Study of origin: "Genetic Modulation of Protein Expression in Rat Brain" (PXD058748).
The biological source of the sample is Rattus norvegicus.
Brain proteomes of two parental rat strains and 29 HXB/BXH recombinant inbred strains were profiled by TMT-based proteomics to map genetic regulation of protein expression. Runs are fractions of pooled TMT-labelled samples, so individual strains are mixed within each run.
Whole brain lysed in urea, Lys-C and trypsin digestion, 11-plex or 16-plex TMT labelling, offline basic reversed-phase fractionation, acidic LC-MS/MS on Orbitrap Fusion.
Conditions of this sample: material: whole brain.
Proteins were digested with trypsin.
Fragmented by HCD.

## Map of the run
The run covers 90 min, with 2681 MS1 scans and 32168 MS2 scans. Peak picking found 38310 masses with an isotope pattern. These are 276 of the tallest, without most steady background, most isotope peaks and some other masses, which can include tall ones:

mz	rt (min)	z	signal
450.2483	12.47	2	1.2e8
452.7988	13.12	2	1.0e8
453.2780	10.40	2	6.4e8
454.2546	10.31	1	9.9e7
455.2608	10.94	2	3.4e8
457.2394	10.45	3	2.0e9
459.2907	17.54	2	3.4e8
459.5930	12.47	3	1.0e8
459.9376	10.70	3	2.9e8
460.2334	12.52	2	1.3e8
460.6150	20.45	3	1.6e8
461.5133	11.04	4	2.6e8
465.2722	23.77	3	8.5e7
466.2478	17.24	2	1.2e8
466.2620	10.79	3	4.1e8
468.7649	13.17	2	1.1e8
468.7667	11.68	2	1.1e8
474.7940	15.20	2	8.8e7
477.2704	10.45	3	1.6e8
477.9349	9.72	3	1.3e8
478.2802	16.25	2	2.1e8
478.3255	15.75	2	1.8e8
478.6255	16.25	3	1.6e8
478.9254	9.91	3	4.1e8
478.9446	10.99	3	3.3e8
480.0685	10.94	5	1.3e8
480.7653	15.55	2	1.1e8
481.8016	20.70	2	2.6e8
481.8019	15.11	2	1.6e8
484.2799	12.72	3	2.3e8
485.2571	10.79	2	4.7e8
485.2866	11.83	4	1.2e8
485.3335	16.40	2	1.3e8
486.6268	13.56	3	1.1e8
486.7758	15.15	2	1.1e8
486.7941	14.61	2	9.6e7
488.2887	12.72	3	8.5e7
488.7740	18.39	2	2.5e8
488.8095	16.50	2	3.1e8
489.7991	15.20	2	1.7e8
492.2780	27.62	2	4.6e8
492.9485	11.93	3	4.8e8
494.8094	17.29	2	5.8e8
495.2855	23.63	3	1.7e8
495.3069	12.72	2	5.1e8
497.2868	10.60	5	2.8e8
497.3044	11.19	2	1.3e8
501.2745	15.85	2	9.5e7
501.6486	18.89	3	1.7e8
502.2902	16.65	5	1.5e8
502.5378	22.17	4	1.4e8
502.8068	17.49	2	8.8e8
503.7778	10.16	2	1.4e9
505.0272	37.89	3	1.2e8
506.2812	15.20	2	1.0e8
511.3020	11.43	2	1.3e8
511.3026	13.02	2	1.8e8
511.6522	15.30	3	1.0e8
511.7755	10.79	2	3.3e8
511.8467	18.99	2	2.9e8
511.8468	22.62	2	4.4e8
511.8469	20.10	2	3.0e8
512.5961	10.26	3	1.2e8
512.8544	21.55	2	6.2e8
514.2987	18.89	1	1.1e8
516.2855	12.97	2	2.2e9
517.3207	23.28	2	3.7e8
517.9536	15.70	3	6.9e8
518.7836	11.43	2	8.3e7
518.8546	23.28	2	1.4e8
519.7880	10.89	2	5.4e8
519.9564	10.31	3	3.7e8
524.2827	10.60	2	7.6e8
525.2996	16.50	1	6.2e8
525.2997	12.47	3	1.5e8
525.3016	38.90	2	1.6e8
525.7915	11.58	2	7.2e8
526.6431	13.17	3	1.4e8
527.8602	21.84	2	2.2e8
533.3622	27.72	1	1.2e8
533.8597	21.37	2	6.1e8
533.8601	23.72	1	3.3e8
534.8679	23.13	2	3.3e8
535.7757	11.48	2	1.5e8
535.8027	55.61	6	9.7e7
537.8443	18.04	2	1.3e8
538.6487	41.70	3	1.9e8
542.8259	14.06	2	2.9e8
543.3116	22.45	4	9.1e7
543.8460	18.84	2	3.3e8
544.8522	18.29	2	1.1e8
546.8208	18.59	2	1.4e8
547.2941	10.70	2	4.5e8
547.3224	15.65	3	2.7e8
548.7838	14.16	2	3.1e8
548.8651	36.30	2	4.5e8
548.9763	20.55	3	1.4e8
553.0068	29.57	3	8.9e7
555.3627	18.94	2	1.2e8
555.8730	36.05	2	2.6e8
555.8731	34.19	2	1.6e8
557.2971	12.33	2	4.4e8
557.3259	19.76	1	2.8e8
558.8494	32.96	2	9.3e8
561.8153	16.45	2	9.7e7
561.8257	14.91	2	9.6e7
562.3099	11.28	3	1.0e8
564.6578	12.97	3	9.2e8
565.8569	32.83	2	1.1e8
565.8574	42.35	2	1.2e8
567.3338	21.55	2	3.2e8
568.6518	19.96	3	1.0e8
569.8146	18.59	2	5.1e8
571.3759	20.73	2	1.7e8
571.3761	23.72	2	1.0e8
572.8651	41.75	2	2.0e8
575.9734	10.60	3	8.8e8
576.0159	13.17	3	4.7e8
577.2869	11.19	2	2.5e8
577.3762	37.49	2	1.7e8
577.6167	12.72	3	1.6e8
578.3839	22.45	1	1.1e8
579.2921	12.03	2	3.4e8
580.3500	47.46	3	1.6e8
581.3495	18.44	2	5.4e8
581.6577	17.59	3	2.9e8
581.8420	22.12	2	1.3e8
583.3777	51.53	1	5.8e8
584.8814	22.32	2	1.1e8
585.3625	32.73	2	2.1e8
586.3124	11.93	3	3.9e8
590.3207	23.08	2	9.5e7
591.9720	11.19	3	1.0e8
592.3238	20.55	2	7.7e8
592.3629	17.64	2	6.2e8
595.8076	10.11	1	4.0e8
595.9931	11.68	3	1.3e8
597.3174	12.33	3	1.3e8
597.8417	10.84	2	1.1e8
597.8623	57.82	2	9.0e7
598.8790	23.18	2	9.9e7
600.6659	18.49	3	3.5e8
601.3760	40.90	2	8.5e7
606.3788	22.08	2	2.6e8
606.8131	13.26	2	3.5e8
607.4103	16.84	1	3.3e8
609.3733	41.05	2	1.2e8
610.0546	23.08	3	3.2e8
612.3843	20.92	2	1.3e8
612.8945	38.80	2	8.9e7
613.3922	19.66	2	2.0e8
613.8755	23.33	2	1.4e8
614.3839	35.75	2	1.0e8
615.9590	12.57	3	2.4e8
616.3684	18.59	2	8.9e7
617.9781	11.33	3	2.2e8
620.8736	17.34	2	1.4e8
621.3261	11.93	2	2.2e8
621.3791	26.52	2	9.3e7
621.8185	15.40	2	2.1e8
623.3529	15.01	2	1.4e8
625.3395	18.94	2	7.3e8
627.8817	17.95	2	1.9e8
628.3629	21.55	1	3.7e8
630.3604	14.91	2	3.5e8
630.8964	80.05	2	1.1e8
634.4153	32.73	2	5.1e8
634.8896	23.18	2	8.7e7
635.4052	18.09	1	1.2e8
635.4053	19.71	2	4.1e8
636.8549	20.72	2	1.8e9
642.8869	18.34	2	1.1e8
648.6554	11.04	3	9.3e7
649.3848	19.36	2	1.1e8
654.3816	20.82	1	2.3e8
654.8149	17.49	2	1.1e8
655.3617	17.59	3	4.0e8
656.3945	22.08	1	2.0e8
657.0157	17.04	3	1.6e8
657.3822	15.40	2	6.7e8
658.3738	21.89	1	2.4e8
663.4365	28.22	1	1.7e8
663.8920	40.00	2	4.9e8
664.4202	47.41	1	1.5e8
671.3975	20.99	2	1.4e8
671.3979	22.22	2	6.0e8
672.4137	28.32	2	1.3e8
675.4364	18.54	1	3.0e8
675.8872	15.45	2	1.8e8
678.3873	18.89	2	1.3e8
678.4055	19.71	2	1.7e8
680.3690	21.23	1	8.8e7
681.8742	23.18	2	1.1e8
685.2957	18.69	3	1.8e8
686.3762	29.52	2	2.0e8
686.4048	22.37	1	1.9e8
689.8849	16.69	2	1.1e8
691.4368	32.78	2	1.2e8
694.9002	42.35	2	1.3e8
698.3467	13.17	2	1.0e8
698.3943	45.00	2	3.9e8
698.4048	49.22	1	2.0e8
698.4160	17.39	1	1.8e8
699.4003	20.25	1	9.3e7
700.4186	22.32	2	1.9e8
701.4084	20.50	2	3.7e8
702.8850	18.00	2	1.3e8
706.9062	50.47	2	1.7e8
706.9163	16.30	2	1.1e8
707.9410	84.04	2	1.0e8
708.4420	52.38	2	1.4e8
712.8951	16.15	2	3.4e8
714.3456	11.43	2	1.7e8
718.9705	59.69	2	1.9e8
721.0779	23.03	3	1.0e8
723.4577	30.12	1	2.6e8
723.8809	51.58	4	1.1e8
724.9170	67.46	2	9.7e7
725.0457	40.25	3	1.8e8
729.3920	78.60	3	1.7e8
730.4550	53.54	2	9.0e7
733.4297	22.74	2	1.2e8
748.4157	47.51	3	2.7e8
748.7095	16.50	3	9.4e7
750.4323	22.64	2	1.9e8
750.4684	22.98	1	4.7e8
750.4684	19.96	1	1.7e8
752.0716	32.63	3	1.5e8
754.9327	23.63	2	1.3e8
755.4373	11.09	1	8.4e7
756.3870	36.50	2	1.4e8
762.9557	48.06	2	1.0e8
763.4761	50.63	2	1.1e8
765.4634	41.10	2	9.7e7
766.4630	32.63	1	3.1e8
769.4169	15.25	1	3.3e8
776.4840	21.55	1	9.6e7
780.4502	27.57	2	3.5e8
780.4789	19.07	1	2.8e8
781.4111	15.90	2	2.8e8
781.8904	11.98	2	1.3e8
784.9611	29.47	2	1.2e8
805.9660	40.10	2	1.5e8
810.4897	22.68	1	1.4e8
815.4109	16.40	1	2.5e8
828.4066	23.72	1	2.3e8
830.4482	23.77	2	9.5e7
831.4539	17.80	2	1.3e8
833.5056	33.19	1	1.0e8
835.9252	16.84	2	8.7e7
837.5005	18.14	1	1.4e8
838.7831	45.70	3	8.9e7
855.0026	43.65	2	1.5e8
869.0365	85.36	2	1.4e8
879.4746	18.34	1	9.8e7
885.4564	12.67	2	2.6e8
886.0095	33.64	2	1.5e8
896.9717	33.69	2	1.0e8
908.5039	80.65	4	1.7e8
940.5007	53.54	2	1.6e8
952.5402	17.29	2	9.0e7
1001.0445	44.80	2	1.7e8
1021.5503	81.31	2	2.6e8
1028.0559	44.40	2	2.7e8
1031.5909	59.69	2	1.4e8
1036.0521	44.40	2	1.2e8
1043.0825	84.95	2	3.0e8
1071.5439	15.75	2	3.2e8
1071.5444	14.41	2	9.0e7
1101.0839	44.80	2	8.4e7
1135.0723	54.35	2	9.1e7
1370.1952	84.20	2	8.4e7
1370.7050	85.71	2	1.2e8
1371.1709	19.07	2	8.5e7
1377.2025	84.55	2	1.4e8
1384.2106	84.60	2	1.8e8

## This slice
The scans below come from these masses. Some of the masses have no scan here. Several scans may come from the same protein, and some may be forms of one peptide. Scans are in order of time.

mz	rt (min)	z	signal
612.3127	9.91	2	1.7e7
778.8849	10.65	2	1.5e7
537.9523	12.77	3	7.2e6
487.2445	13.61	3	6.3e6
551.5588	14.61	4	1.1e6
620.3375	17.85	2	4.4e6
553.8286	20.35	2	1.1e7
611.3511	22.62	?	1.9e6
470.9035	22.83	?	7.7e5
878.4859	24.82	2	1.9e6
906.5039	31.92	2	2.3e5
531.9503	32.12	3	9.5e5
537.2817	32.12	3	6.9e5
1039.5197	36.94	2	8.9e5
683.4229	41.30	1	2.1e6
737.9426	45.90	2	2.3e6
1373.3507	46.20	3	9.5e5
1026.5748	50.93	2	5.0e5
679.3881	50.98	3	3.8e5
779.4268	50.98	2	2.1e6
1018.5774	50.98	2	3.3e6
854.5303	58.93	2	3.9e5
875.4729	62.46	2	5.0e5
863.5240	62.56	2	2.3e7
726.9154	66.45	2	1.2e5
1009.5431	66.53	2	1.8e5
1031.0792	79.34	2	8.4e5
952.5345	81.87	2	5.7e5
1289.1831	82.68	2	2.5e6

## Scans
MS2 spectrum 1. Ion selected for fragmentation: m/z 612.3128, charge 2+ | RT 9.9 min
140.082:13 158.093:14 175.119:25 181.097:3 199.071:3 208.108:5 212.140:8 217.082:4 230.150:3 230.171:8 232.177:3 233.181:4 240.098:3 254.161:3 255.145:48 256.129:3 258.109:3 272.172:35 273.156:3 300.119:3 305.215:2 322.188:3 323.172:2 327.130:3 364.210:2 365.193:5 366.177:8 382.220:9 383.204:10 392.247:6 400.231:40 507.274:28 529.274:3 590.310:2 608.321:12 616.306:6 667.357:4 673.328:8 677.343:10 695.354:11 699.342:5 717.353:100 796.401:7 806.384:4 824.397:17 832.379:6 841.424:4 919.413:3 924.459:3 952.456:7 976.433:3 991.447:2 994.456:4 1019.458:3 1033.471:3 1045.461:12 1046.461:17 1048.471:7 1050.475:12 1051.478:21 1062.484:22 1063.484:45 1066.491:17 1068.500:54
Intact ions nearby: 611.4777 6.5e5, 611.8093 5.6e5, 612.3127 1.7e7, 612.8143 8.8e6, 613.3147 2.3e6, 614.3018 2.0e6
Peptide: [TMTpro]-SDSTEQPR, probability 70%
Labelled peaks: y1-NH3 = 158.093, y1 = 175.119, internal-EQ-H2O = 240.098, y2-H2O = 254.161, y2-NH3 = 255.145, internal-EQ = 258.109, y2 = 272.172, intact tag = 305.215, y3-H2O = 382.220, y3-NH3 = 383.204, b1 = 392.247, y3 = 400.231, b2 = 507.274, y4 = 529.274, a4 = 667.357, b4-H2O = 677.343, b4 = 695.354, y6-H2O = 699.342, y6 = 717.353, a5 = 796.401, b5-H2O = 806.384, b5 = 824.397, y7 = 832.379, a6 = 924.459, b6 = 952.456

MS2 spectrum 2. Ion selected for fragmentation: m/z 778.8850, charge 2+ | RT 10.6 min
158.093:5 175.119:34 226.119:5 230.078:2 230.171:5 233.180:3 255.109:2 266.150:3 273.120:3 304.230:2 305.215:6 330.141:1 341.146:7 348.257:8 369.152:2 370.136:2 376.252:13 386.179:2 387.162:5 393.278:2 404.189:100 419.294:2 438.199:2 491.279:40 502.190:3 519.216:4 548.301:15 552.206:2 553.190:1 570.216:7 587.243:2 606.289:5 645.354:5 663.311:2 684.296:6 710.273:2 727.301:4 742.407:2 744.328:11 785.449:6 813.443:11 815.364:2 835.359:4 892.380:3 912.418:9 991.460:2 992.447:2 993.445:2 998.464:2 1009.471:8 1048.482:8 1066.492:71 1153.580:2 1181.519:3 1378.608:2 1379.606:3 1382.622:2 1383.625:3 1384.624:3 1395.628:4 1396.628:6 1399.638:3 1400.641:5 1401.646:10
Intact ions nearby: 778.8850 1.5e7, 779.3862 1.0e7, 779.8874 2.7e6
Peptide: [TMTpro]-ADGPPAPQDGGDR, probability 99%
Source protein: TBC1 domain family, member 10b (Predicted) (Tbc1d10b, A6I9M3)
Labelled peaks: y1-NH3 = 158.093, y1 = 175.119, internal-PQ = 226.119, internal-DGG = 230.078, internal-PPA = 266.150, y2-NH3 = 273.120, intact tag = 305.215, y3-NH3 = 330.141, internal-PQD = 341.146, a1 = 348.257, b1 = 376.252, y4-H2O = 386.179, y4-NH3 = 387.162, y4 = 404.189, b2 = 491.279, y5-NH3 = 502.190, y5 = 519.216, b3 = 548.301, internal-PQDGGD = 570.216, internal-PPAPQD = 606.289, b4 = 645.354, y7-NH3 = 727.301, b5 = 742.407, y7 = 744.328, a6 = 785.449, b6 = 813.443, y8 = 815.364, y9 = 912.418, y10-H2O = 991.460, y10-NH3 = 992.447, y10-NH3+i = 993.445, y10 = 1009.471, y11-H2O = 1048.482, y11 = 1066.492, b9 = 1153.580, y12 = 1181.519

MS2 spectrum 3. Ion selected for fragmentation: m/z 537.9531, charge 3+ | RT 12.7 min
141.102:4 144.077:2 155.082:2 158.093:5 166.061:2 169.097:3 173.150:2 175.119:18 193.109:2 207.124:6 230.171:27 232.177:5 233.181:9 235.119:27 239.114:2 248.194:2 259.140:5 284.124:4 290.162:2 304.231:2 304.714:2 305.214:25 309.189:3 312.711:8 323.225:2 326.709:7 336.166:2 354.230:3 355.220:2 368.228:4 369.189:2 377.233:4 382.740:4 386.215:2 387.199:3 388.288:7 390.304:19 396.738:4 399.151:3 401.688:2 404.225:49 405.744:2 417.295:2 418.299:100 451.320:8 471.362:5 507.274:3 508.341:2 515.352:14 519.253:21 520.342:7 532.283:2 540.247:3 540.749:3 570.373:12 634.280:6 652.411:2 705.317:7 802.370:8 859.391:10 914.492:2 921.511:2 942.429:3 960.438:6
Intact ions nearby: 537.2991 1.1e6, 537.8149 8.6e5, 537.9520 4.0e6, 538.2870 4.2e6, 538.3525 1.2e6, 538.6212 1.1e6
Peptide: [TMTpro]-LPHTGPADDGATR, probability 99%
Source protein: Plakophilin 4 (Pkp4, F1M2K6)
Labelled peaks: internal-PA-CO = 141.102, internal-GP = 155.082, y1-NH3 = 158.093, internal-PA = 169.097, y1 = 175.119, internal-PH-CO = 207.124, internal-PH = 235.119, internal-HT = 239.114, y2-NH3 = 259.140, internal-PAD = 284.124, intact tag = 305.214, b3^2 = 326.709, internal-PHT = 336.166, b4-H2O^2 = 368.228, b4^2 = 377.233, y4-H2O = 386.215, y4-NH3 = 387.199, a1 = 390.304, b5-H2O^2 = 396.738, internal-PADD = 399.151, y8^2 = 401.688, y4 = 404.225, b5^2 = 405.744, b1 = 418.299, b2 = 515.352, y5 = 519.253, y11-H2O^2 = 540.247, y11-H2O^2+i = 540.749, y6 = 634.280, b3 = 652.411, y7 = 705.317, y8 = 802.370, y9 = 859.391, y10-H2O = 942.429, y10 = 960.438

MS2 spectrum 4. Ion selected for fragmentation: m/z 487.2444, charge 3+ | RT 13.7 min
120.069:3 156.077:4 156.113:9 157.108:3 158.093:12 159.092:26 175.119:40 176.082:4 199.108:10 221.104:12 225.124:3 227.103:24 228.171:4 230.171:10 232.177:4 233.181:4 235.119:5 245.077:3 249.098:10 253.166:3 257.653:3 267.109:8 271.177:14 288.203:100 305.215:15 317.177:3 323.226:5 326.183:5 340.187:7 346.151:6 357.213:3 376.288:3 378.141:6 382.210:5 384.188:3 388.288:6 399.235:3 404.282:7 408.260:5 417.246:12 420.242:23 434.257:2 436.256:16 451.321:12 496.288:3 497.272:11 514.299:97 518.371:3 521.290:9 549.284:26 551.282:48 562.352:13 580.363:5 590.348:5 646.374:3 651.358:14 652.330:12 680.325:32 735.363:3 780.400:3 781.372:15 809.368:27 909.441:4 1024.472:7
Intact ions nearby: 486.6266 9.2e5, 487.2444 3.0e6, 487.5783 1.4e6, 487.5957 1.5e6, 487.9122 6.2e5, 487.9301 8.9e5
Peptide: [TMTpro]-MDEEHPELR, probability 99%
Source protein: Secernin-1 (Scrn1, Q6AY84)
Labelled peaks: y1-H2O = 157.108, y1-NH3 = 158.093, y1 = 175.119, internal-PE-CO = 199.108, internal-PE = 227.103, internal-HP = 235.119, internal-DE = 245.077, internal-EH-H2O = 249.098, y4^2 = 257.653, internal-EH = 267.109, y2-NH3 = 271.177, y2 = 288.203, intact tag = 305.215, y5-H2O^2 = 317.177, y5^2 = 326.183, internal-PEL = 340.187, y3-H2O = 399.235, a1 = 408.260, y3 = 417.246, b1 = 436.256, y4-H2O = 496.288, y4-NH3 = 497.272, y4 = 514.299, b2 = 551.282, y5 = 651.358, a3 = 652.330, b3 = 680.325, y6 = 780.400, a4 = 781.372, b4 = 809.368, y7 = 909.441, y8 = 1024.472

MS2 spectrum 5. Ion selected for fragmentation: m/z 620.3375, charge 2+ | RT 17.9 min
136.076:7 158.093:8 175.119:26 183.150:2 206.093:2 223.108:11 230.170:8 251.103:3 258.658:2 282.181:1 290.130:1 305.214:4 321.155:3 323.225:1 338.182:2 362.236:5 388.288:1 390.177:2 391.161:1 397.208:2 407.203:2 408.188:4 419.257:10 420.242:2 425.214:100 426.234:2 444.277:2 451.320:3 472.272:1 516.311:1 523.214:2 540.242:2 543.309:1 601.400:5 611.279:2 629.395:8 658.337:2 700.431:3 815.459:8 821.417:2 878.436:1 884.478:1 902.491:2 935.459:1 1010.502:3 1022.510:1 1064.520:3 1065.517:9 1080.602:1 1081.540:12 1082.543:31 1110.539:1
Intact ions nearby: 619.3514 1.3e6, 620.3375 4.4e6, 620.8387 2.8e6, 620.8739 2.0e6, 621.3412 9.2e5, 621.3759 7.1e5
Peptide: [TMTpro]-GGPLADSYR, probability 99%
Source protein: Carbonic anhydrase 1 (Ca1, B0BNN3)
Labelled peaks: imm Y = 136.076, y1-NH3 = 158.093, y1 = 175.119, internal-SY-CO = 223.108, internal-SY = 251.103, internal-PLA = 282.181, intact tag = 305.214, y2-NH3 = 321.155, y2 = 338.182, b1 = 362.236, internal-PLAD = 397.208, y3-H2O = 407.203, y3-NH3 = 408.188, b2 = 419.257, y3 = 425.214, b3 = 516.311, y4-NH3 = 523.214, y4 = 540.242, a4 = 601.400, y5 = 611.279, b4 = 629.395, b5 = 700.431, b6 = 815.459, y7 = 821.417, y8 = 878.436, b7-H2O = 884.478, b7 = 902.491

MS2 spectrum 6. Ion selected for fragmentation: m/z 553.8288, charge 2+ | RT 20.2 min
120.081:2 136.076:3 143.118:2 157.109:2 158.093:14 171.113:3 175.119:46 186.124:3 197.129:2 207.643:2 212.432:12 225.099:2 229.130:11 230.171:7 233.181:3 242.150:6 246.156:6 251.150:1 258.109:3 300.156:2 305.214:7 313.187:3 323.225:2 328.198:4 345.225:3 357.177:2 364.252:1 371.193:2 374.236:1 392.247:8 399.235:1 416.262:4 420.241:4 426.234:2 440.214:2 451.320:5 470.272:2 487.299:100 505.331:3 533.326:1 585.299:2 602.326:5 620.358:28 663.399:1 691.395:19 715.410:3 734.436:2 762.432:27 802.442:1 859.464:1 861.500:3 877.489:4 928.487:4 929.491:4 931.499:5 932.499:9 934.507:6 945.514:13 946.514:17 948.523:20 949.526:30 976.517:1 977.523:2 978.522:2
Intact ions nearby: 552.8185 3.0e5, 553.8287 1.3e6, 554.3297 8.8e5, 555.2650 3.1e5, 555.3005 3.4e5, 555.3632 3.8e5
Peptide: [TMTpro]-SLDAAVAR, probability 99%
Source protein: Phosphatidylinositol 4-kinase alpha (Pi4ka, O08662)
Labelled peaks: internal-AV-CO = 143.118, y1-H2O = 157.109, y1-NH3 = 158.093, internal-AV = 171.113, y1 = 175.119, y2-NH3 = 229.130, internal-AAV = 242.150, y2 = 246.156, internal-DAA = 258.109, internal-LDA = 300.156, intact tag = 305.214, internal-AAVA = 313.187, y3-NH3 = 328.198, y3 = 345.225, internal-DAAV = 357.177, a1 = 364.252, internal-LDAA = 371.193, b1 = 392.247, y4-NH3 = 399.235, y4 = 416.262, y5-NH3 = 470.272, y5 = 487.299, b2 = 505.331, y6-NH3 = 585.299, y6 = 602.326, b3 = 620.358, a4 = 663.399, b4 = 691.395, y7 = 715.410, a5 = 734.436, b5 = 762.432, b6 = 861.500

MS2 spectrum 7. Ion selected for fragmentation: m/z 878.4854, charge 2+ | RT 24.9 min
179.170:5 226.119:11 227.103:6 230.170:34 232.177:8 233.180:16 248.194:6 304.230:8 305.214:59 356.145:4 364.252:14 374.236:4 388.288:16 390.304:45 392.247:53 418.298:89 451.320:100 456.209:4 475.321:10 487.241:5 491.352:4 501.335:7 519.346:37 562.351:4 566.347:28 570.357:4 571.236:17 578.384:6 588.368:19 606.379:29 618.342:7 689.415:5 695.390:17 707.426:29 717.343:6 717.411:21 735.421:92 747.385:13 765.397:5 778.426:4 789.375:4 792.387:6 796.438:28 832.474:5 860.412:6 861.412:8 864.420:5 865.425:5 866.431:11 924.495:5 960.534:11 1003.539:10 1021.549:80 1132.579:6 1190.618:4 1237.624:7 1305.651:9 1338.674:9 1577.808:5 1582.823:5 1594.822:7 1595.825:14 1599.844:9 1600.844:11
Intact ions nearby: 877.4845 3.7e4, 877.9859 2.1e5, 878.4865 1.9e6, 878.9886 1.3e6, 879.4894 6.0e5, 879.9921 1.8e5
Peptide: [TMTpro]-LTSEPQTEDK[TMTpro], probability 99%
Source protein: Ataxin-10 (Atxn10, Q9ER24)
Labelled peaks: internal-PQ = 226.119, internal-EP = 227.103, intact tag = 305.214, a1 = 390.304, b1 = 418.298, y1 = 451.320, internal-EPQT = 456.209, a2 = 491.352, b2-H2O = 501.335, b2 = 519.346, y2 = 566.347, internal-PQTED = 571.236, a3 = 578.384, b3-H2O = 588.368, b3 = 606.379, y3 = 695.390, a4 = 707.426, b4-H2O = 717.411, b4 = 735.421, y4-H2O = 778.426, y4 = 796.438, b5 = 832.474, y5 = 924.495, b6 = 960.534, y6-H2O = 1003.539, y6 = 1021.549, y7-H2O = 1132.579, b8 = 1190.618, y8 = 1237.624, b9 = 1305.651, y9 = 1338.674

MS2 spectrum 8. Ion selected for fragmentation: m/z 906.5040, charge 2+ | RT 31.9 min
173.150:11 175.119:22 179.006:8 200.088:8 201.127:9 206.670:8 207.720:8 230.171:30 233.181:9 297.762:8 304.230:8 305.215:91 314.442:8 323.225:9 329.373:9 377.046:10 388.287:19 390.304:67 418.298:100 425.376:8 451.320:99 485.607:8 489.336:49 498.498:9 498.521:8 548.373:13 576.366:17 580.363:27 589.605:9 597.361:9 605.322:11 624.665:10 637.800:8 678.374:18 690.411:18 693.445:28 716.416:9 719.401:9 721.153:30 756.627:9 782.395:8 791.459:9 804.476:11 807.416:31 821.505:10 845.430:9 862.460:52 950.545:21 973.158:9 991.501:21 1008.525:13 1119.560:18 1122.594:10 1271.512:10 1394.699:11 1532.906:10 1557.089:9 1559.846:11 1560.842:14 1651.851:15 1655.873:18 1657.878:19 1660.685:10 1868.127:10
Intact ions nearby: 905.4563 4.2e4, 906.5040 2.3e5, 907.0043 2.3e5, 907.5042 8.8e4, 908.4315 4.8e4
Peptide: [TMTpro]-IASNGDEQLEK[TMTpro], probability 99%
Source protein: RAB GTPase activating protein 1-like (Rabgap1l, A0A8I6AXS5)
Labelled peaks: intact tag = 305.215, a1 = 390.304, b1 = 418.298, y1 = 451.320, b2 = 489.336, a3 = 548.373, b3 = 576.366, y2 = 580.363, b4 = 690.411, y3 = 693.445, y4-NH3 = 804.476, y4 = 821.505, b6-NH3 = 845.430, b6 = 862.460, y5 = 950.545, b7 = 991.501, b8 = 1119.560, y7 = 1122.594, y10 = 1394.699

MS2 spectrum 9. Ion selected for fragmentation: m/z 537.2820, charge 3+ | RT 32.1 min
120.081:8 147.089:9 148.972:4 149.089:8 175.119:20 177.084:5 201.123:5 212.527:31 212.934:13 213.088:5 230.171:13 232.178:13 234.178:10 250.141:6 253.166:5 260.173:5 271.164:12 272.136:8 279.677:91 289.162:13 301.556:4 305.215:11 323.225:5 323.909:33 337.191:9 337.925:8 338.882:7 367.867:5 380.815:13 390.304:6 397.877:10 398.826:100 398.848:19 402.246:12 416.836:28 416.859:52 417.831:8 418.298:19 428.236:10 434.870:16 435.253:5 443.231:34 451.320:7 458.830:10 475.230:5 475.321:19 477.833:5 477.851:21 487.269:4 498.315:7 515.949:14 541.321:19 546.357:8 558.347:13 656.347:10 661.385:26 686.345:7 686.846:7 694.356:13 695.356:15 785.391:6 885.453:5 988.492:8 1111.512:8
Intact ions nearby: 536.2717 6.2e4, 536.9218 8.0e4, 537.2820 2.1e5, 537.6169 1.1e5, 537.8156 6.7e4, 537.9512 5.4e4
Peptide: [TMTpro]-LGADM[Oxidation]EDLRNR, probability 99%
Source protein: Apolipoprotein E (Apoe, P02650)
Labelled peaks: y1 = 175.119, y4-NH3^2 = 271.164, y2-NH3 = 272.136, y4^2 = 279.677, y2 = 289.162, intact tag = 305.215, y5^2 = 337.191, a1 = 390.304, b1 = 418.298, y3-NH3 = 428.236, y7-CH4SO^2 = 443.231, y7^2 = 475.230, b2 = 475.321, prec-CH4SO^3 = 515.949, y4-NH3 = 541.321, b3 = 546.357, y4 = 558.347, y5-NH3 = 656.347, b4 = 661.385, y6-NH3 = 785.391, y7-CH4SO = 885.453, b7-CH4SO = 988.492

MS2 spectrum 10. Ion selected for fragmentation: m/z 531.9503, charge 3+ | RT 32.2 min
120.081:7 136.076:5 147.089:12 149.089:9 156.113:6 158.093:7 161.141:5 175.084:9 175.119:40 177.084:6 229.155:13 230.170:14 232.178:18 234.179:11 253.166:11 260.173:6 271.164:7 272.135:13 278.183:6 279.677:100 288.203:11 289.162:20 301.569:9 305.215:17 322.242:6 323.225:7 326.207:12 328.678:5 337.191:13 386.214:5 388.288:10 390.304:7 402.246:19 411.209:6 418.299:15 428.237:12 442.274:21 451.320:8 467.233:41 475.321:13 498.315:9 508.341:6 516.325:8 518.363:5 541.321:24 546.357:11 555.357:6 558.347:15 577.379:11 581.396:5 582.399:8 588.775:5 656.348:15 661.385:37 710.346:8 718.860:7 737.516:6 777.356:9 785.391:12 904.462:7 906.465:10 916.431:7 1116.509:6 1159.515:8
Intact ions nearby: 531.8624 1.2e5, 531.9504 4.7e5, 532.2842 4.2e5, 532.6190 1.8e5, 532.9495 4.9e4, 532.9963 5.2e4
Compared with scan 9, the neutral mass is about 16.00 Da lighter. Recurring here: scan 9's b2, b3, b4, y1, y2, y4, y4^2 and y5^2. Shifted by that mass, divided by the ion's charge: that scan's y7^2 to 467.233.
Peptide: [TMTpro]-LGADMEDLRNR, probability 99%
Source protein: Apolipoprotein E (Apoe, P02650)
Labelled peaks: y1-NH3 = 158.093, y1 = 175.119, y4-NH3^2 = 271.164, y2-NH3 = 272.135, y4^2 = 279.677, y2 = 289.162, intact tag = 305.215, y5-NH3^2 = 328.678, y5^2 = 337.191, a1 = 390.304, b1 = 418.299, y3-NH3 = 428.237, y7^2 = 467.233, b2 = 475.321, a3 = 518.363, y4-NH3 = 541.321, b3 = 546.357, y4 = 558.347, y10^2 = 588.775, y5-NH3 = 656.348, b4 = 661.385, y6-NH3 = 785.391, y7-NH3 = 916.431, y10-NH3 = 1159.515

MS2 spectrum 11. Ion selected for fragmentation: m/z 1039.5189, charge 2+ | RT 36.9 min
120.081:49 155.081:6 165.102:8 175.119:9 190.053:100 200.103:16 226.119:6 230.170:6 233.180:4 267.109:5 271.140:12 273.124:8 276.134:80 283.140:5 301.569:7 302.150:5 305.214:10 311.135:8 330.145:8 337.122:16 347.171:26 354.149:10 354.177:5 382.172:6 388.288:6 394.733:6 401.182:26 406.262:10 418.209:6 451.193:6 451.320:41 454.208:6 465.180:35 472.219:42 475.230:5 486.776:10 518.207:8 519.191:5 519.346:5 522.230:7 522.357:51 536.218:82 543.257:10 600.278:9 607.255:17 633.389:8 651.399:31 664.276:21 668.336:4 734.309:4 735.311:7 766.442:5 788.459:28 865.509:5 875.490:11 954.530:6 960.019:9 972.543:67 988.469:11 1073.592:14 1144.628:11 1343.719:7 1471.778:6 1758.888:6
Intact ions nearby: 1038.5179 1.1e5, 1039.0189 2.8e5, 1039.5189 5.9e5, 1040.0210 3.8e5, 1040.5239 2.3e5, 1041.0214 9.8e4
Peptide: [Acetyl]-M[Oxidation]FQAAGAAQATPSHEAK[TMTpro], probability 99%
Source protein: LIM domain-containing protein 2 (Limd2, Q4KM31)
Labelled peaks: imm F = 120.081, b1 = 190.053, internal-QA = 200.103, internal-HE = 267.109, internal-QAA = 271.140, b2-CH4SO = 273.124, internal-FQ = 276.134, intact tag = 305.214, b2 = 337.122, internal-FQA = 347.171, b3-CH4SO = 401.182, internal-FQAA = 418.209, internal-PSHE = 451.193, y1 = 451.320, b3 = 465.180, b4-CH4SO = 472.219, b4-H2O = 518.207, b4-NH3 = 519.191, internal-PSHEA = 522.230, y2 = 522.357, b4 = 536.218, b5-CH4SO = 543.257, b6-CH4SO = 600.278, b5 = 607.255, y3-H2O = 633.389, y3 = 651.399, b6 = 664.276, b7 = 735.311, y4 = 788.459, y5 = 875.490, y6-H2O = 954.530, y6 = 972.543, y7 = 1073.592, y8 = 1144.628, y10 = 1343.719, y12 = 1471.778

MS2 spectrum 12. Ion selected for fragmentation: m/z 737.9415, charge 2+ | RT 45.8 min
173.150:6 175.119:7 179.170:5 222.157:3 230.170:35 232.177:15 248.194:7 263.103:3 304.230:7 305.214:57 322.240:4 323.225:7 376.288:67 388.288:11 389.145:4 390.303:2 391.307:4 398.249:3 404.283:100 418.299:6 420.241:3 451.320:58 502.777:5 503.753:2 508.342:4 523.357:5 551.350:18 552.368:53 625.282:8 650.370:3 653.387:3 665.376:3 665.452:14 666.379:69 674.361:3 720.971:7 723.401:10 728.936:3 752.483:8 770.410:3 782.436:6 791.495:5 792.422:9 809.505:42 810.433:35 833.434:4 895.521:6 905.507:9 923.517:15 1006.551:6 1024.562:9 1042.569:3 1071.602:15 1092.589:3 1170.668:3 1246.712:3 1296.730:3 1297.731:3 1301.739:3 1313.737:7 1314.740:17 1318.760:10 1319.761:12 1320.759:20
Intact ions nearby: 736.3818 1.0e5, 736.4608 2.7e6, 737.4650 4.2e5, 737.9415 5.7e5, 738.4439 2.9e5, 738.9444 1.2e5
Peptide: [TMTpro]-VFDGSITK[TMTpro], probability 99%
Source protein: Angiotensin-converting enzyme (Ace, P47820)
Labelled peaks: internal-FD = 263.103, intact tag = 305.214, a1 = 376.288, b1 = 404.283, y1 = 451.320, a2 = 523.357, b2 = 551.350, y2 = 552.368, y3 = 665.452, b3 = 666.379, b4 = 723.401, prec-H2O^2 = 728.936, y4 = 752.483, a5 = 782.436, y5-H2O = 791.495, b5-H2O = 792.422, y5 = 809.505, b5 = 810.433, a6 = 895.521, b6-H2O = 905.507, b6 = 923.517, b7-H2O = 1006.551, b7 = 1024.562, y7 = 1071.602

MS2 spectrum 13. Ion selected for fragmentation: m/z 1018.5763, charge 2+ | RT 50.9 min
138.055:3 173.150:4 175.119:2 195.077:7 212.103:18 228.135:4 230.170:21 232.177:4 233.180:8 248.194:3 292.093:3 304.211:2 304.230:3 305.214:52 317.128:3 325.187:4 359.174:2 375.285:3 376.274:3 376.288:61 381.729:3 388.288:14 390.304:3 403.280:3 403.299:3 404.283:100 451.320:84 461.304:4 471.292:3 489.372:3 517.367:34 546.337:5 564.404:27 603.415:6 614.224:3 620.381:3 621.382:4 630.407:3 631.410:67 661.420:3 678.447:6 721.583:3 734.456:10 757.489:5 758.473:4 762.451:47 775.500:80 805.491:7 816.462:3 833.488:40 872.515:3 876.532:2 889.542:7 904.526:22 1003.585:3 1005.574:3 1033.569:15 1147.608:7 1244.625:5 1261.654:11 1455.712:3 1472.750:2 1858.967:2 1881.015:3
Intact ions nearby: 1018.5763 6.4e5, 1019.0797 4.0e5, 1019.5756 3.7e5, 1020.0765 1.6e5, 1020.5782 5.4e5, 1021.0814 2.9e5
Peptide: [TMTpro]-VLNMAAENNPNIK[TMTpro], probability 99%
Source protein: Neurexin-3 (Nrxn3, Q07310)
Labelled peaks: internal-NP = 212.103, internal-LN = 228.135, intact tag = 305.214, internal-NMA = 317.128, internal-PNI = 325.187, internal-LNM = 359.174, a1 = 376.288, b1 = 404.283, y1 = 451.320, a2 = 489.372, b2 = 517.367, y2 = 564.404, a3 = 603.415, b3 = 631.410, y3-NH3 = 661.420, y3 = 678.447, a4 = 734.456, y4-H2O = 757.489, y4-NH3 = 758.473, b4 = 762.451, y4 = 775.500, a5 = 805.491, b5-NH3 = 816.462, b5 = 833.488, y5-NH3 = 872.515, a6 = 876.532, y5 = 889.542, b6 = 904.526, y6 = 1003.585, a7 = 1005.574, b7 = 1033.569, b8 = 1147.608, b9-NH3 = 1244.625, b9 = 1261.654, b11-NH3 = 1455.712, b11 = 1472.750

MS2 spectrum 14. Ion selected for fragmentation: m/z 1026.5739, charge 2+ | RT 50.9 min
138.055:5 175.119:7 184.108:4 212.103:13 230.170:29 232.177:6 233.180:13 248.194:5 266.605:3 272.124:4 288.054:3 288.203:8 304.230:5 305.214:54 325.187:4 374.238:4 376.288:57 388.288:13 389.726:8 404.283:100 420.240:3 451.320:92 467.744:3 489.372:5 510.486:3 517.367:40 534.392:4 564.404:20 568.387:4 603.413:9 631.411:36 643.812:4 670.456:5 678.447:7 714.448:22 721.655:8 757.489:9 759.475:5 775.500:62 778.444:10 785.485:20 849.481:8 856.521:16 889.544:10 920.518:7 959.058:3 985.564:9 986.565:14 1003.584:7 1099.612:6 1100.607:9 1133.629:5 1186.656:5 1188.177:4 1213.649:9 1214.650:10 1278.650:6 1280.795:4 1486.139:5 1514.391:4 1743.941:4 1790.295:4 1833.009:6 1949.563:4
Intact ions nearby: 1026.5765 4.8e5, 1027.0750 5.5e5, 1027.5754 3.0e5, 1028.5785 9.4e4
Against scan 13, this peptide measures about 16.00 Da heavier. Shared peaks include that scan's b2, b3, y1, y2, y3, y4, y5 and y6. Shifted by that mass: that scan's b4 to 778.444, b5 to 849.481, b6 to 920.518.
Peptide: [TMTpro]-VLNM[Oxidation]AAENNPNIK[TMTpro], probability 99%
Source protein: Neurexin-3 (Nrxn3, Q07310)
Labelled peaks: internal-NP-CO = 184.108, internal-NP = 212.103, internal-AAE = 272.124, intact tag = 305.214, internal-PNI = 325.187, a1 = 376.288, b1 = 404.283, y1 = 451.320, a2 = 489.372, b2 = 517.367, y2 = 564.404, a3 = 603.413, b3 = 631.411, y3 = 678.447, b4-CH4SO = 714.448, y4-H2O = 757.489, y4 = 775.500, b4 = 778.444, b5-CH4SO = 785.485, b5 = 849.481, b6-CH4SO = 856.521, y5 = 889.544, b6 = 920.518, b7-CH4SO = 985.564, y6-NH3 = 986.565, y6 = 1003.584, b8-CH4SO = 1099.612, b8-CH4SO+i = 1100.607, b9-CH4SO = 1213.649, b9-CH4SO+i = 1214.650

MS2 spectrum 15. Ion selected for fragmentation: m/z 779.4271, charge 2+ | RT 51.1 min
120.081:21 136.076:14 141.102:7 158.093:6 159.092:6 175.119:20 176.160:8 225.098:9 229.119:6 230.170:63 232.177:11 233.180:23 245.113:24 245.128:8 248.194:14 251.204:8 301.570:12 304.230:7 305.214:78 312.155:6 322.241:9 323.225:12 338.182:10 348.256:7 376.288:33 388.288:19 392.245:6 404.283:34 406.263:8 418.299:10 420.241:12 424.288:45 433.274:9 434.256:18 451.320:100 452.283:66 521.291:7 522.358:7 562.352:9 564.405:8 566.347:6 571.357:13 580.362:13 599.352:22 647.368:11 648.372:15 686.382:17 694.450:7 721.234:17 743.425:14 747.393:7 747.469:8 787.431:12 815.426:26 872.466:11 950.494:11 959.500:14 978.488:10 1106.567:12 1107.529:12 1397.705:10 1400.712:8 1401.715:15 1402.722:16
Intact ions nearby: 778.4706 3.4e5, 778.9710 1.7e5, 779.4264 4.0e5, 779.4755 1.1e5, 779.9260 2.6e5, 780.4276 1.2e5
Peptide: [TMTpro]-FFSEYEK[TMTpro], probability 99%
Source protein: Calcium binding protein 39 (Cab39, A0A0G2JZH0)
Labelled peaks: imm F = 120.081, imm Y = 136.076, intact tag = 305.214, a1 = 424.288, y1 = 451.320, b1 = 452.283, y2-H2O = 562.352, a2 = 571.357, y2 = 580.362, b2 = 599.352, b3 = 686.382, y3 = 743.425, a4 = 787.431, b4 = 815.426, y4 = 872.466, a5 = 950.494, y5 = 959.500, b5 = 978.488, y6 = 1106.567, b6 = 1107.529

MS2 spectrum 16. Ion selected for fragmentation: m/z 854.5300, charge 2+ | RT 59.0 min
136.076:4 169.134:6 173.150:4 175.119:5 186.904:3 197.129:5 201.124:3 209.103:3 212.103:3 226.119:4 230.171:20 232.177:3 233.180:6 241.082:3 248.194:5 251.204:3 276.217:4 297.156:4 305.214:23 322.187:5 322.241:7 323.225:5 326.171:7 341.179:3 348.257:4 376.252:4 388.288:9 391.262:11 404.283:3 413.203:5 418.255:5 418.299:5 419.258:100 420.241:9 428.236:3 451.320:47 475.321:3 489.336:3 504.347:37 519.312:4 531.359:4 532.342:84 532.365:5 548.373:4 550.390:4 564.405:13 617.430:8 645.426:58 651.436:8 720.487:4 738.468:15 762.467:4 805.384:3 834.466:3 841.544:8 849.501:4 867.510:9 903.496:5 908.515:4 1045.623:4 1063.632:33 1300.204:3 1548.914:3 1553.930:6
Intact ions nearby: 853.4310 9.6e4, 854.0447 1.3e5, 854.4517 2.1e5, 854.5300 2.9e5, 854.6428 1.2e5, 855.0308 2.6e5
Peptide: [TMTpro]-NILPVESSLK[TMTpro], probability 99%
Source protein: Myocardin related transcription factor A (Mrtfa, A0A0G2JXC5)
Labelled peaks: internal-PV-CO = 169.134, internal-PV = 197.129, internal-SL = 201.124, intact tag = 305.214, internal-PVE = 326.171, a1 = 391.262, internal-PVES = 413.203, b1 = 419.258, y1 = 451.320, a2 = 504.347, b2 = 532.342, y2 = 564.405, a3 = 617.430, b3 = 645.426, y3 = 651.436, y4 = 738.468, b5 = 841.544, y5-H2O = 849.501, y5 = 867.510, y7-H2O = 1045.623, y7 = 1063.632

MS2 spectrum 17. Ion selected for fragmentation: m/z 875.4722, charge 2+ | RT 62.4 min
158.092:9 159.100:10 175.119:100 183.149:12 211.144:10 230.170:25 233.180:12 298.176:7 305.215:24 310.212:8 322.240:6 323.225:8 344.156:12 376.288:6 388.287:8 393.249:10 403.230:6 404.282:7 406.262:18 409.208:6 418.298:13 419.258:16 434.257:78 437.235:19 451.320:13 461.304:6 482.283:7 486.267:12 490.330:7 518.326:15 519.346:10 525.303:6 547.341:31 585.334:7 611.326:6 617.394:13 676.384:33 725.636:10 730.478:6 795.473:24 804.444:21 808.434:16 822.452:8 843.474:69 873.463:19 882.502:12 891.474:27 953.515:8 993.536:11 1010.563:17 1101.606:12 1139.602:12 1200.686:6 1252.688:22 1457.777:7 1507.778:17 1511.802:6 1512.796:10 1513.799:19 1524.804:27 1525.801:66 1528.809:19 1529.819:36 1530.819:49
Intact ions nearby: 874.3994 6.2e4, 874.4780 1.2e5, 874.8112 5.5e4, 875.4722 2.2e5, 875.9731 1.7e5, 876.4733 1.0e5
Peptide: [TMTpro]-EIEQSPLVM[Oxidation]LDR, probability 99%
Source protein: Diacylglycerol kinase gamma (Dgkg, P49620)
Labelled peaks: y1-NH3 = 158.092, y1 = 175.119, internal-SPL = 298.176, intact tag = 305.215, internal-PLV = 310.212, y3 = 403.230, a1 = 406.262, b1 = 434.257, y4-CH4SO = 486.267, a2 = 519.346, b2 = 547.341, y5-CH4SO = 585.334, b3 = 676.384, y7-CH4SO = 795.473, b4 = 804.444, prec-CH4SO^2 = 843.474, b5-H2O = 873.463, y8-CH4SO = 882.502, b5 = 891.474, y9-CH4SO = 1010.563, b7 = 1101.606, y10-CH4SO = 1139.602, b8 = 1200.686, y11-CH4SO = 1252.688

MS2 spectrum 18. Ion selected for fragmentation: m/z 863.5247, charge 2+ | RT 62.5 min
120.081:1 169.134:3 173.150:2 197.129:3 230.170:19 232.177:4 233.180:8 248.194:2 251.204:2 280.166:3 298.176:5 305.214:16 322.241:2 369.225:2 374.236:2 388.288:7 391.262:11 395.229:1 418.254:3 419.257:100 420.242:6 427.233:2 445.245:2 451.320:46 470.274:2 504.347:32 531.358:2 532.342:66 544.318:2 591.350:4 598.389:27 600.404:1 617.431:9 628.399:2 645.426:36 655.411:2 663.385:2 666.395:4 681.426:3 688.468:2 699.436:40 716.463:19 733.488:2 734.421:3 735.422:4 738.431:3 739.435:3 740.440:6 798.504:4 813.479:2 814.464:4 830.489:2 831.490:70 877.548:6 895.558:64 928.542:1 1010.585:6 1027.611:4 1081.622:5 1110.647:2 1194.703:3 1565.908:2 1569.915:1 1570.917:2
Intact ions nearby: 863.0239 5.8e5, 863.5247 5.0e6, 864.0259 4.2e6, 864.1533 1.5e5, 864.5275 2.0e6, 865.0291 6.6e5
Peptide: [TMTpro]-NIIADPVTFK[TMTpro], probability 99%
Source protein: Neurexin-3 (Nrxn3, Q07310) (or a close relative)
Labelled peaks: imm F = 120.081, internal-PV-CO = 169.134, internal-PV = 197.129, internal-PVT-H2O = 280.166, internal-PVT = 298.176, intact tag = 305.214, a1 = 391.262, b1 = 419.257, internal-PVTF = 445.245, y1 = 451.320, a2 = 504.347, b2 = 532.342, y2 = 598.389, a3 = 617.431, b3-NH3 = 628.399, b3 = 645.426, y3-H2O = 681.426, a4 = 688.468, y3 = 699.436, b4 = 716.463, y4 = 798.504, b5-H2O = 813.479, b5-NH3 = 814.464, b5 = 831.490, y5-H2O = 877.548, y5 = 895.558, b6 = 928.542, y6 = 1010.585, b7 = 1027.611, y7 = 1081.622, b8-H2O = 1110.647, y8 = 1194.703

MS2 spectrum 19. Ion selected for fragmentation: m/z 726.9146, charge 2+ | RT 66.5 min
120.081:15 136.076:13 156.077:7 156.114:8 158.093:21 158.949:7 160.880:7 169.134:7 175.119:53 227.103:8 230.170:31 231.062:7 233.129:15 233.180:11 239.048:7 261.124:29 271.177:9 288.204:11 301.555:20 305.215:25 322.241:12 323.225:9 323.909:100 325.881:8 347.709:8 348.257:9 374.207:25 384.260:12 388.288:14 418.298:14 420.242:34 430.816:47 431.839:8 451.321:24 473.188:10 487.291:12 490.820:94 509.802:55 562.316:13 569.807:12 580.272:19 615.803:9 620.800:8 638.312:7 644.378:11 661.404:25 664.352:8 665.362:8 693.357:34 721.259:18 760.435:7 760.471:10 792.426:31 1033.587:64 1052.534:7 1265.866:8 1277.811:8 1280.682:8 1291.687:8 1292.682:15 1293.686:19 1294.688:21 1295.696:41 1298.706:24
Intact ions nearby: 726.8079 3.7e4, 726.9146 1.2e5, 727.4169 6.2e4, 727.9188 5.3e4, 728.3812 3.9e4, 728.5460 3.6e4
Peptide: [TMTpro]-DC[Carbamidomethyl]IVPYLLR, probability 99%
Source protein: Phosphatidylinositol 4-kinase alpha (Pi4ka, O08662)
Labelled peaks: imm Y = 136.076, y1-NH3 = 158.093, y1 = 175.119, y2-NH3 = 271.177, y2 = 288.204, intact tag = 305.215, internal-PYL = 374.207, y3-NH3 = 384.260, b1 = 420.242, internal-PYLL = 487.291, b2 = 580.272, y5-NH3 = 644.378, y5 = 661.404, a3 = 665.362, b3 = 693.357, y6 = 760.471, b4 = 792.426, y8 = 1033.587, b6 = 1052.534

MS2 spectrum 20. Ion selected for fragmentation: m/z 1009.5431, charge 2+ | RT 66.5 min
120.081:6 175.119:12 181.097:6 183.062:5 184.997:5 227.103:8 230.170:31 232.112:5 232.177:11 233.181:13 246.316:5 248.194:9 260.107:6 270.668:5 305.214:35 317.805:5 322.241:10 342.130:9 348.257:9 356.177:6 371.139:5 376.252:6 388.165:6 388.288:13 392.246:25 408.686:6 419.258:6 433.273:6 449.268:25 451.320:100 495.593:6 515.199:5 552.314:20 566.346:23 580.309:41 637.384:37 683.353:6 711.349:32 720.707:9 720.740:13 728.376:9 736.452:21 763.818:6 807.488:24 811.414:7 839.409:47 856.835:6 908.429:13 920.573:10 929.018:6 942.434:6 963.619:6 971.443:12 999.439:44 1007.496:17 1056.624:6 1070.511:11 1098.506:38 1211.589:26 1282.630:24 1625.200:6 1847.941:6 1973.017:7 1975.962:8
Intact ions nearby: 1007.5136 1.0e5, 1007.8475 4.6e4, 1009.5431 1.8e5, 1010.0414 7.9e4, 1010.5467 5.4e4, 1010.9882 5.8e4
Peptide: [TMTpro]-SGMMQC[Carbamidomethyl]VIAVADK[TMTpro], probability 99%
Source protein: Phosphatidylinositol 4-kinase alpha (Pi4ka, O08662)
Labelled peaks: internal-MQ-CO = 232.112, internal-MQ = 260.107, intact tag = 305.214, internal-QC[Carbamidomethyl]V = 388.165, b1 = 392.246, b2 = 449.268, y1 = 451.320, a3 = 552.314, y2 = 566.346, b3 = 580.309, y3 = 637.384, a4 = 683.353, b4 = 711.349, y4 = 736.452, y5 = 807.488, a5 = 811.414, b5 = 839.409, y6 = 920.573, a6 = 971.443, b6 = 999.439, a7 = 1070.511, b7 = 1098.506, b8 = 1211.589, b9 = 1282.630

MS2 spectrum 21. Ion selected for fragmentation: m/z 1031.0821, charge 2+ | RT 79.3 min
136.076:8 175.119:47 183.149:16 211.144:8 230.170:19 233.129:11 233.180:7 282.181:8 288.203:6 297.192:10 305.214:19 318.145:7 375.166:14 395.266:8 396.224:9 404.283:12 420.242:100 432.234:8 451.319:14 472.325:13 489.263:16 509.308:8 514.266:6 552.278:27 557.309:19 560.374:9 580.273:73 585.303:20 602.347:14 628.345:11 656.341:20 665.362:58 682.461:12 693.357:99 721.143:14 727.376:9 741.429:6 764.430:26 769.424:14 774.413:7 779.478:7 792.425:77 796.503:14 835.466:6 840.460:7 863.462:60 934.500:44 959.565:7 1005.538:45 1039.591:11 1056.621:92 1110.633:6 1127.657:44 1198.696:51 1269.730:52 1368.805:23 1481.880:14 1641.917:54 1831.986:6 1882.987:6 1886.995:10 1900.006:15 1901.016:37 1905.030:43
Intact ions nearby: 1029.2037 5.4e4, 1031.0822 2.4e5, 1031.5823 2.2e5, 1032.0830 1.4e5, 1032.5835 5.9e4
Peptide: [TMTpro]-DC[Carbamidomethyl]LVAAAPYGGPIALLR, probability 99%
Source protein: Vacuolar protein sorting-associated protein 16 homolog (Vps16, A6HQ90)
Labelled peaks: imm Y = 136.076, y1 = 175.119, internal-PI-CO = 183.149, internal-PI = 211.144, internal-PIA = 282.181, y2 = 288.203, intact tag = 305.214, internal-PYG = 318.145, internal-PYGG = 375.166, internal-PIAL = 395.266, b1 = 420.242, y4 = 472.325, a2 = 552.278, b2 = 580.273, internal-PYGGPI = 585.303, a3 = 665.362, y6 = 682.461, b3 = 693.357, a4 = 764.430, b4-H2O = 774.413, y8-NH3 = 779.478, b4 = 792.425, y8 = 796.503, a5 = 835.466, b5 = 863.462, b6 = 934.500, y9 = 959.565, b7 = 1005.538, y10-NH3 = 1039.591, y10 = 1056.621, y11-NH3 = 1110.633, y11 = 1127.657, y12 = 1198.696, y13 = 1269.730, y14 = 1368.805, y15 = 1481.880, y16 = 1641.917

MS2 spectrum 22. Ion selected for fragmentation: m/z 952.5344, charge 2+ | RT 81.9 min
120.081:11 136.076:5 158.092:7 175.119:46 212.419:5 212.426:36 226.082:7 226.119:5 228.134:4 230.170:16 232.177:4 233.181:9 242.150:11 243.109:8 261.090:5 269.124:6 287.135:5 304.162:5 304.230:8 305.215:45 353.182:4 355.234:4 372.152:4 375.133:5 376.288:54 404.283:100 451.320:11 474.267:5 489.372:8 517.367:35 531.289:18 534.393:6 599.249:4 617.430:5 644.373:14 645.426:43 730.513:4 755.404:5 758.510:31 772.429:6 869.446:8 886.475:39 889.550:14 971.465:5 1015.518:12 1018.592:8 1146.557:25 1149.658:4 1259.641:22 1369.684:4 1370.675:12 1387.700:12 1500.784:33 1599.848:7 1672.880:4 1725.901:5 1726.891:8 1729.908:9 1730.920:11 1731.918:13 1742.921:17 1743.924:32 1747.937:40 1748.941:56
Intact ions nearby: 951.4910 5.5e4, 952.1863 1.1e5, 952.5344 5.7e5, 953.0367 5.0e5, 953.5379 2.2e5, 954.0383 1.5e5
Peptide: [TMTpro]-VLQLMENQIGAVER, probability 99%
Source protein: Slit homolog 1 protein (Slit1, O88279)
Labelled peaks: y1-NH3 = 158.092, y1 = 175.119, internal-GAV = 228.134, internal-LQ = 242.150, internal-NQ = 243.109, internal-ME = 261.090, y2-NH3 = 287.135, y2 = 304.162, intact tag = 305.215, internal-LQL = 355.234, internal-ENQ = 372.152, internal-MEN = 375.133, a1 = 376.288, b1 = 404.283, y4 = 474.267, a2 = 489.372, b2 = 517.367, y5 = 531.289, a3 = 617.430, y6 = 644.373, b3 = 645.426, a4 = 730.513, y7-NH3 = 755.404, b4 = 758.510, y7 = 772.429, y8-NH3 = 869.446, y8 = 886.475, b5 = 889.550, y9 = 1015.518, b6 = 1018.592, y10 = 1146.557, y11 = 1259.641, y12-H2O = 1369.684, y12-NH3 = 1370.675, y12 = 1387.700, y13 = 1500.784

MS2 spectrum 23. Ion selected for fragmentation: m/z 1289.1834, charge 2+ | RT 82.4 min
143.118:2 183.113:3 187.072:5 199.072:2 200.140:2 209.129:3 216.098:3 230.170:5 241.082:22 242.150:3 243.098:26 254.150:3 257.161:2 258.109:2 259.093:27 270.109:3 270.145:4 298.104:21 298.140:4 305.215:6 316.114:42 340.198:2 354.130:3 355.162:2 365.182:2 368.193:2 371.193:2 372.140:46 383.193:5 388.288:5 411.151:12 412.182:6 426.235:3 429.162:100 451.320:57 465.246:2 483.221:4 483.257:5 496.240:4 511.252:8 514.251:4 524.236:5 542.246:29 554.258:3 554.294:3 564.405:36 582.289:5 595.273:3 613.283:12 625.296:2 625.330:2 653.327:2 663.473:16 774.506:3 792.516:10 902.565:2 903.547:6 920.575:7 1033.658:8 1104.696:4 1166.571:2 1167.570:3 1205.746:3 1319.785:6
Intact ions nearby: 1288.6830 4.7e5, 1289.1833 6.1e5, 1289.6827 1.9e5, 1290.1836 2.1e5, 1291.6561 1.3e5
Peptide: [Acetyl]-AEEGIAAGGVM[Oxidation]DVNTALQEVLK[TMTpro], probability 90%
Source protein: 40S ribosomal protein S12 (Rps12l1, D3ZHB3)
Labelled peaks: internal-EG = 187.072, internal-NT = 216.098, internal-EE-H2O = 241.082, internal-LQ = 242.150, b2 = 243.098, internal-QE = 258.109, internal-EE = 259.093, internal-EEG-H2O = 298.104, intact tag = 305.215, internal-EEG = 316.114, b3-H2O = 354.130, internal-LQE = 371.193, b3 = 372.140, b4-H2O = 411.151, b4 = 429.162, y1 = 451.320, a5 = 514.251, b5-H2O = 524.236, b5 = 542.246, y2 = 564.405, b6-H2O = 595.273, b6 = 613.283, y3 = 663.473, y4-H2O = 774.506, y4 = 792.516, y5-H2O = 902.565, y5-NH3 = 903.547, y5 = 920.575, y6 = 1033.658, y7 = 1104.696, y8 = 1205.746, y9 = 1319.785

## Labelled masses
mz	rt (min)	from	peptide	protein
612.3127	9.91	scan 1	[TMTpro]-SDSTEQPR (uncertain)	-
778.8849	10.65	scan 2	[TMTpro]-ADGPPAPQDGGDR	Tbc1d10b
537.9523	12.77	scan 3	[TMTpro]-LPHTGPADDGATR	Pkp4
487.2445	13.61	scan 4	[TMTpro]-MDEEHPELR	Scrn1
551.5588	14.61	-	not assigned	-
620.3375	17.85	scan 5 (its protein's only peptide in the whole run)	[TMTpro]-GGPLADSYR	Ca1 (rests on one peptide)
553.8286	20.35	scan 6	[TMTpro]-SLDAAVAR	Pi4ka
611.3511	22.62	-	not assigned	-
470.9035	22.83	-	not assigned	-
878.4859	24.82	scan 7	[TMTpro]-LTSEPQTEDK[TMTpro]	Atxn10
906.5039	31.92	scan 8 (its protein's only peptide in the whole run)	[TMTpro]-IASNGDEQLEK[TMTpro]	Rabgap1l (rests on one peptide)
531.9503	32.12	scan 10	[TMTpro]-LGADMEDLRNR	Apoe
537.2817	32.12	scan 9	[TMTpro]-LGADM[Oxidation]EDLRNR	Apoe
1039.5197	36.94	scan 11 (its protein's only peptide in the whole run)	[Acetyl]-M[Oxidation]FQAAGAAQATPSHEAK[TMTpro]	Limd2 (rests on one peptide)
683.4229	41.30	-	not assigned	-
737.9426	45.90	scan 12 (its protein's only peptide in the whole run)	[TMTpro]-VFDGSITK[TMTpro]	Ace (rests on one peptide)
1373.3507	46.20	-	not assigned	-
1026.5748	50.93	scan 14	[TMTpro]-VLNM[Oxidation]AAENNPNIK[TMTpro]	Nrxn3
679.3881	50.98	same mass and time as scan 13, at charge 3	[TMTpro]-VLNMAAENNPNIK[TMTpro]	Nrxn3
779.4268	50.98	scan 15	[TMTpro]-FFSEYEK[TMTpro]	Cab39
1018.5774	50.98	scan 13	[TMTpro]-VLNMAAENNPNIK[TMTpro]	Nrxn3
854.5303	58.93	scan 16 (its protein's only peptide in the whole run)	[TMTpro]-NILPVESSLK[TMTpro]	Mrtfa (rests on one peptide)
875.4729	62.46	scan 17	[TMTpro]-EIEQSPLVM[Oxidation]LDR	Dgkg
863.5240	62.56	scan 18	[TMTpro]-NIIADPVTFK[TMTpro]	Nrxn3 (or a close relative)
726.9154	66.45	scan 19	[TMTpro]-DC[Carbamidomethyl]IVPYLLR	Pi4ka
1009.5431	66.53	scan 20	[TMTpro]-SGMMQC[Carbamidomethyl]VIAVADK[TMTpro]	Pi4ka
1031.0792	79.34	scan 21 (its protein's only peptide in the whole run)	[TMTpro]-DC[Carbamidomethyl]LVAAAPYGGPIALLR	Vps16 (rests on one peptide)
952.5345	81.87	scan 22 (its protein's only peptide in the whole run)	[TMTpro]-VLQLMENQIGAVER	Slit1 (rests on one peptide)
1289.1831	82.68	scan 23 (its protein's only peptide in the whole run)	[Acetyl]-AEEGIAAGGVM[Oxidation]DVNTALQEVLK[TMTpro]	Rps12l1 (rests on one peptide)

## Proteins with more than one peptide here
- Scans 6, 19 and 20: 3 peptides of Phosphatidylinositol 4-kinase alpha (Pi4ka, O08662). These scans cover residues 88-96, 341-348 and 924-936 of its 2096 residues.
- Scans 13, 14 and 18: 2 peptides of Neurexin-3 (Nrxn3, Q07310). These scans cover residues 871-880 and 1277-1289 of its 1578 residues. 1 of the peptides could also come from a close relative.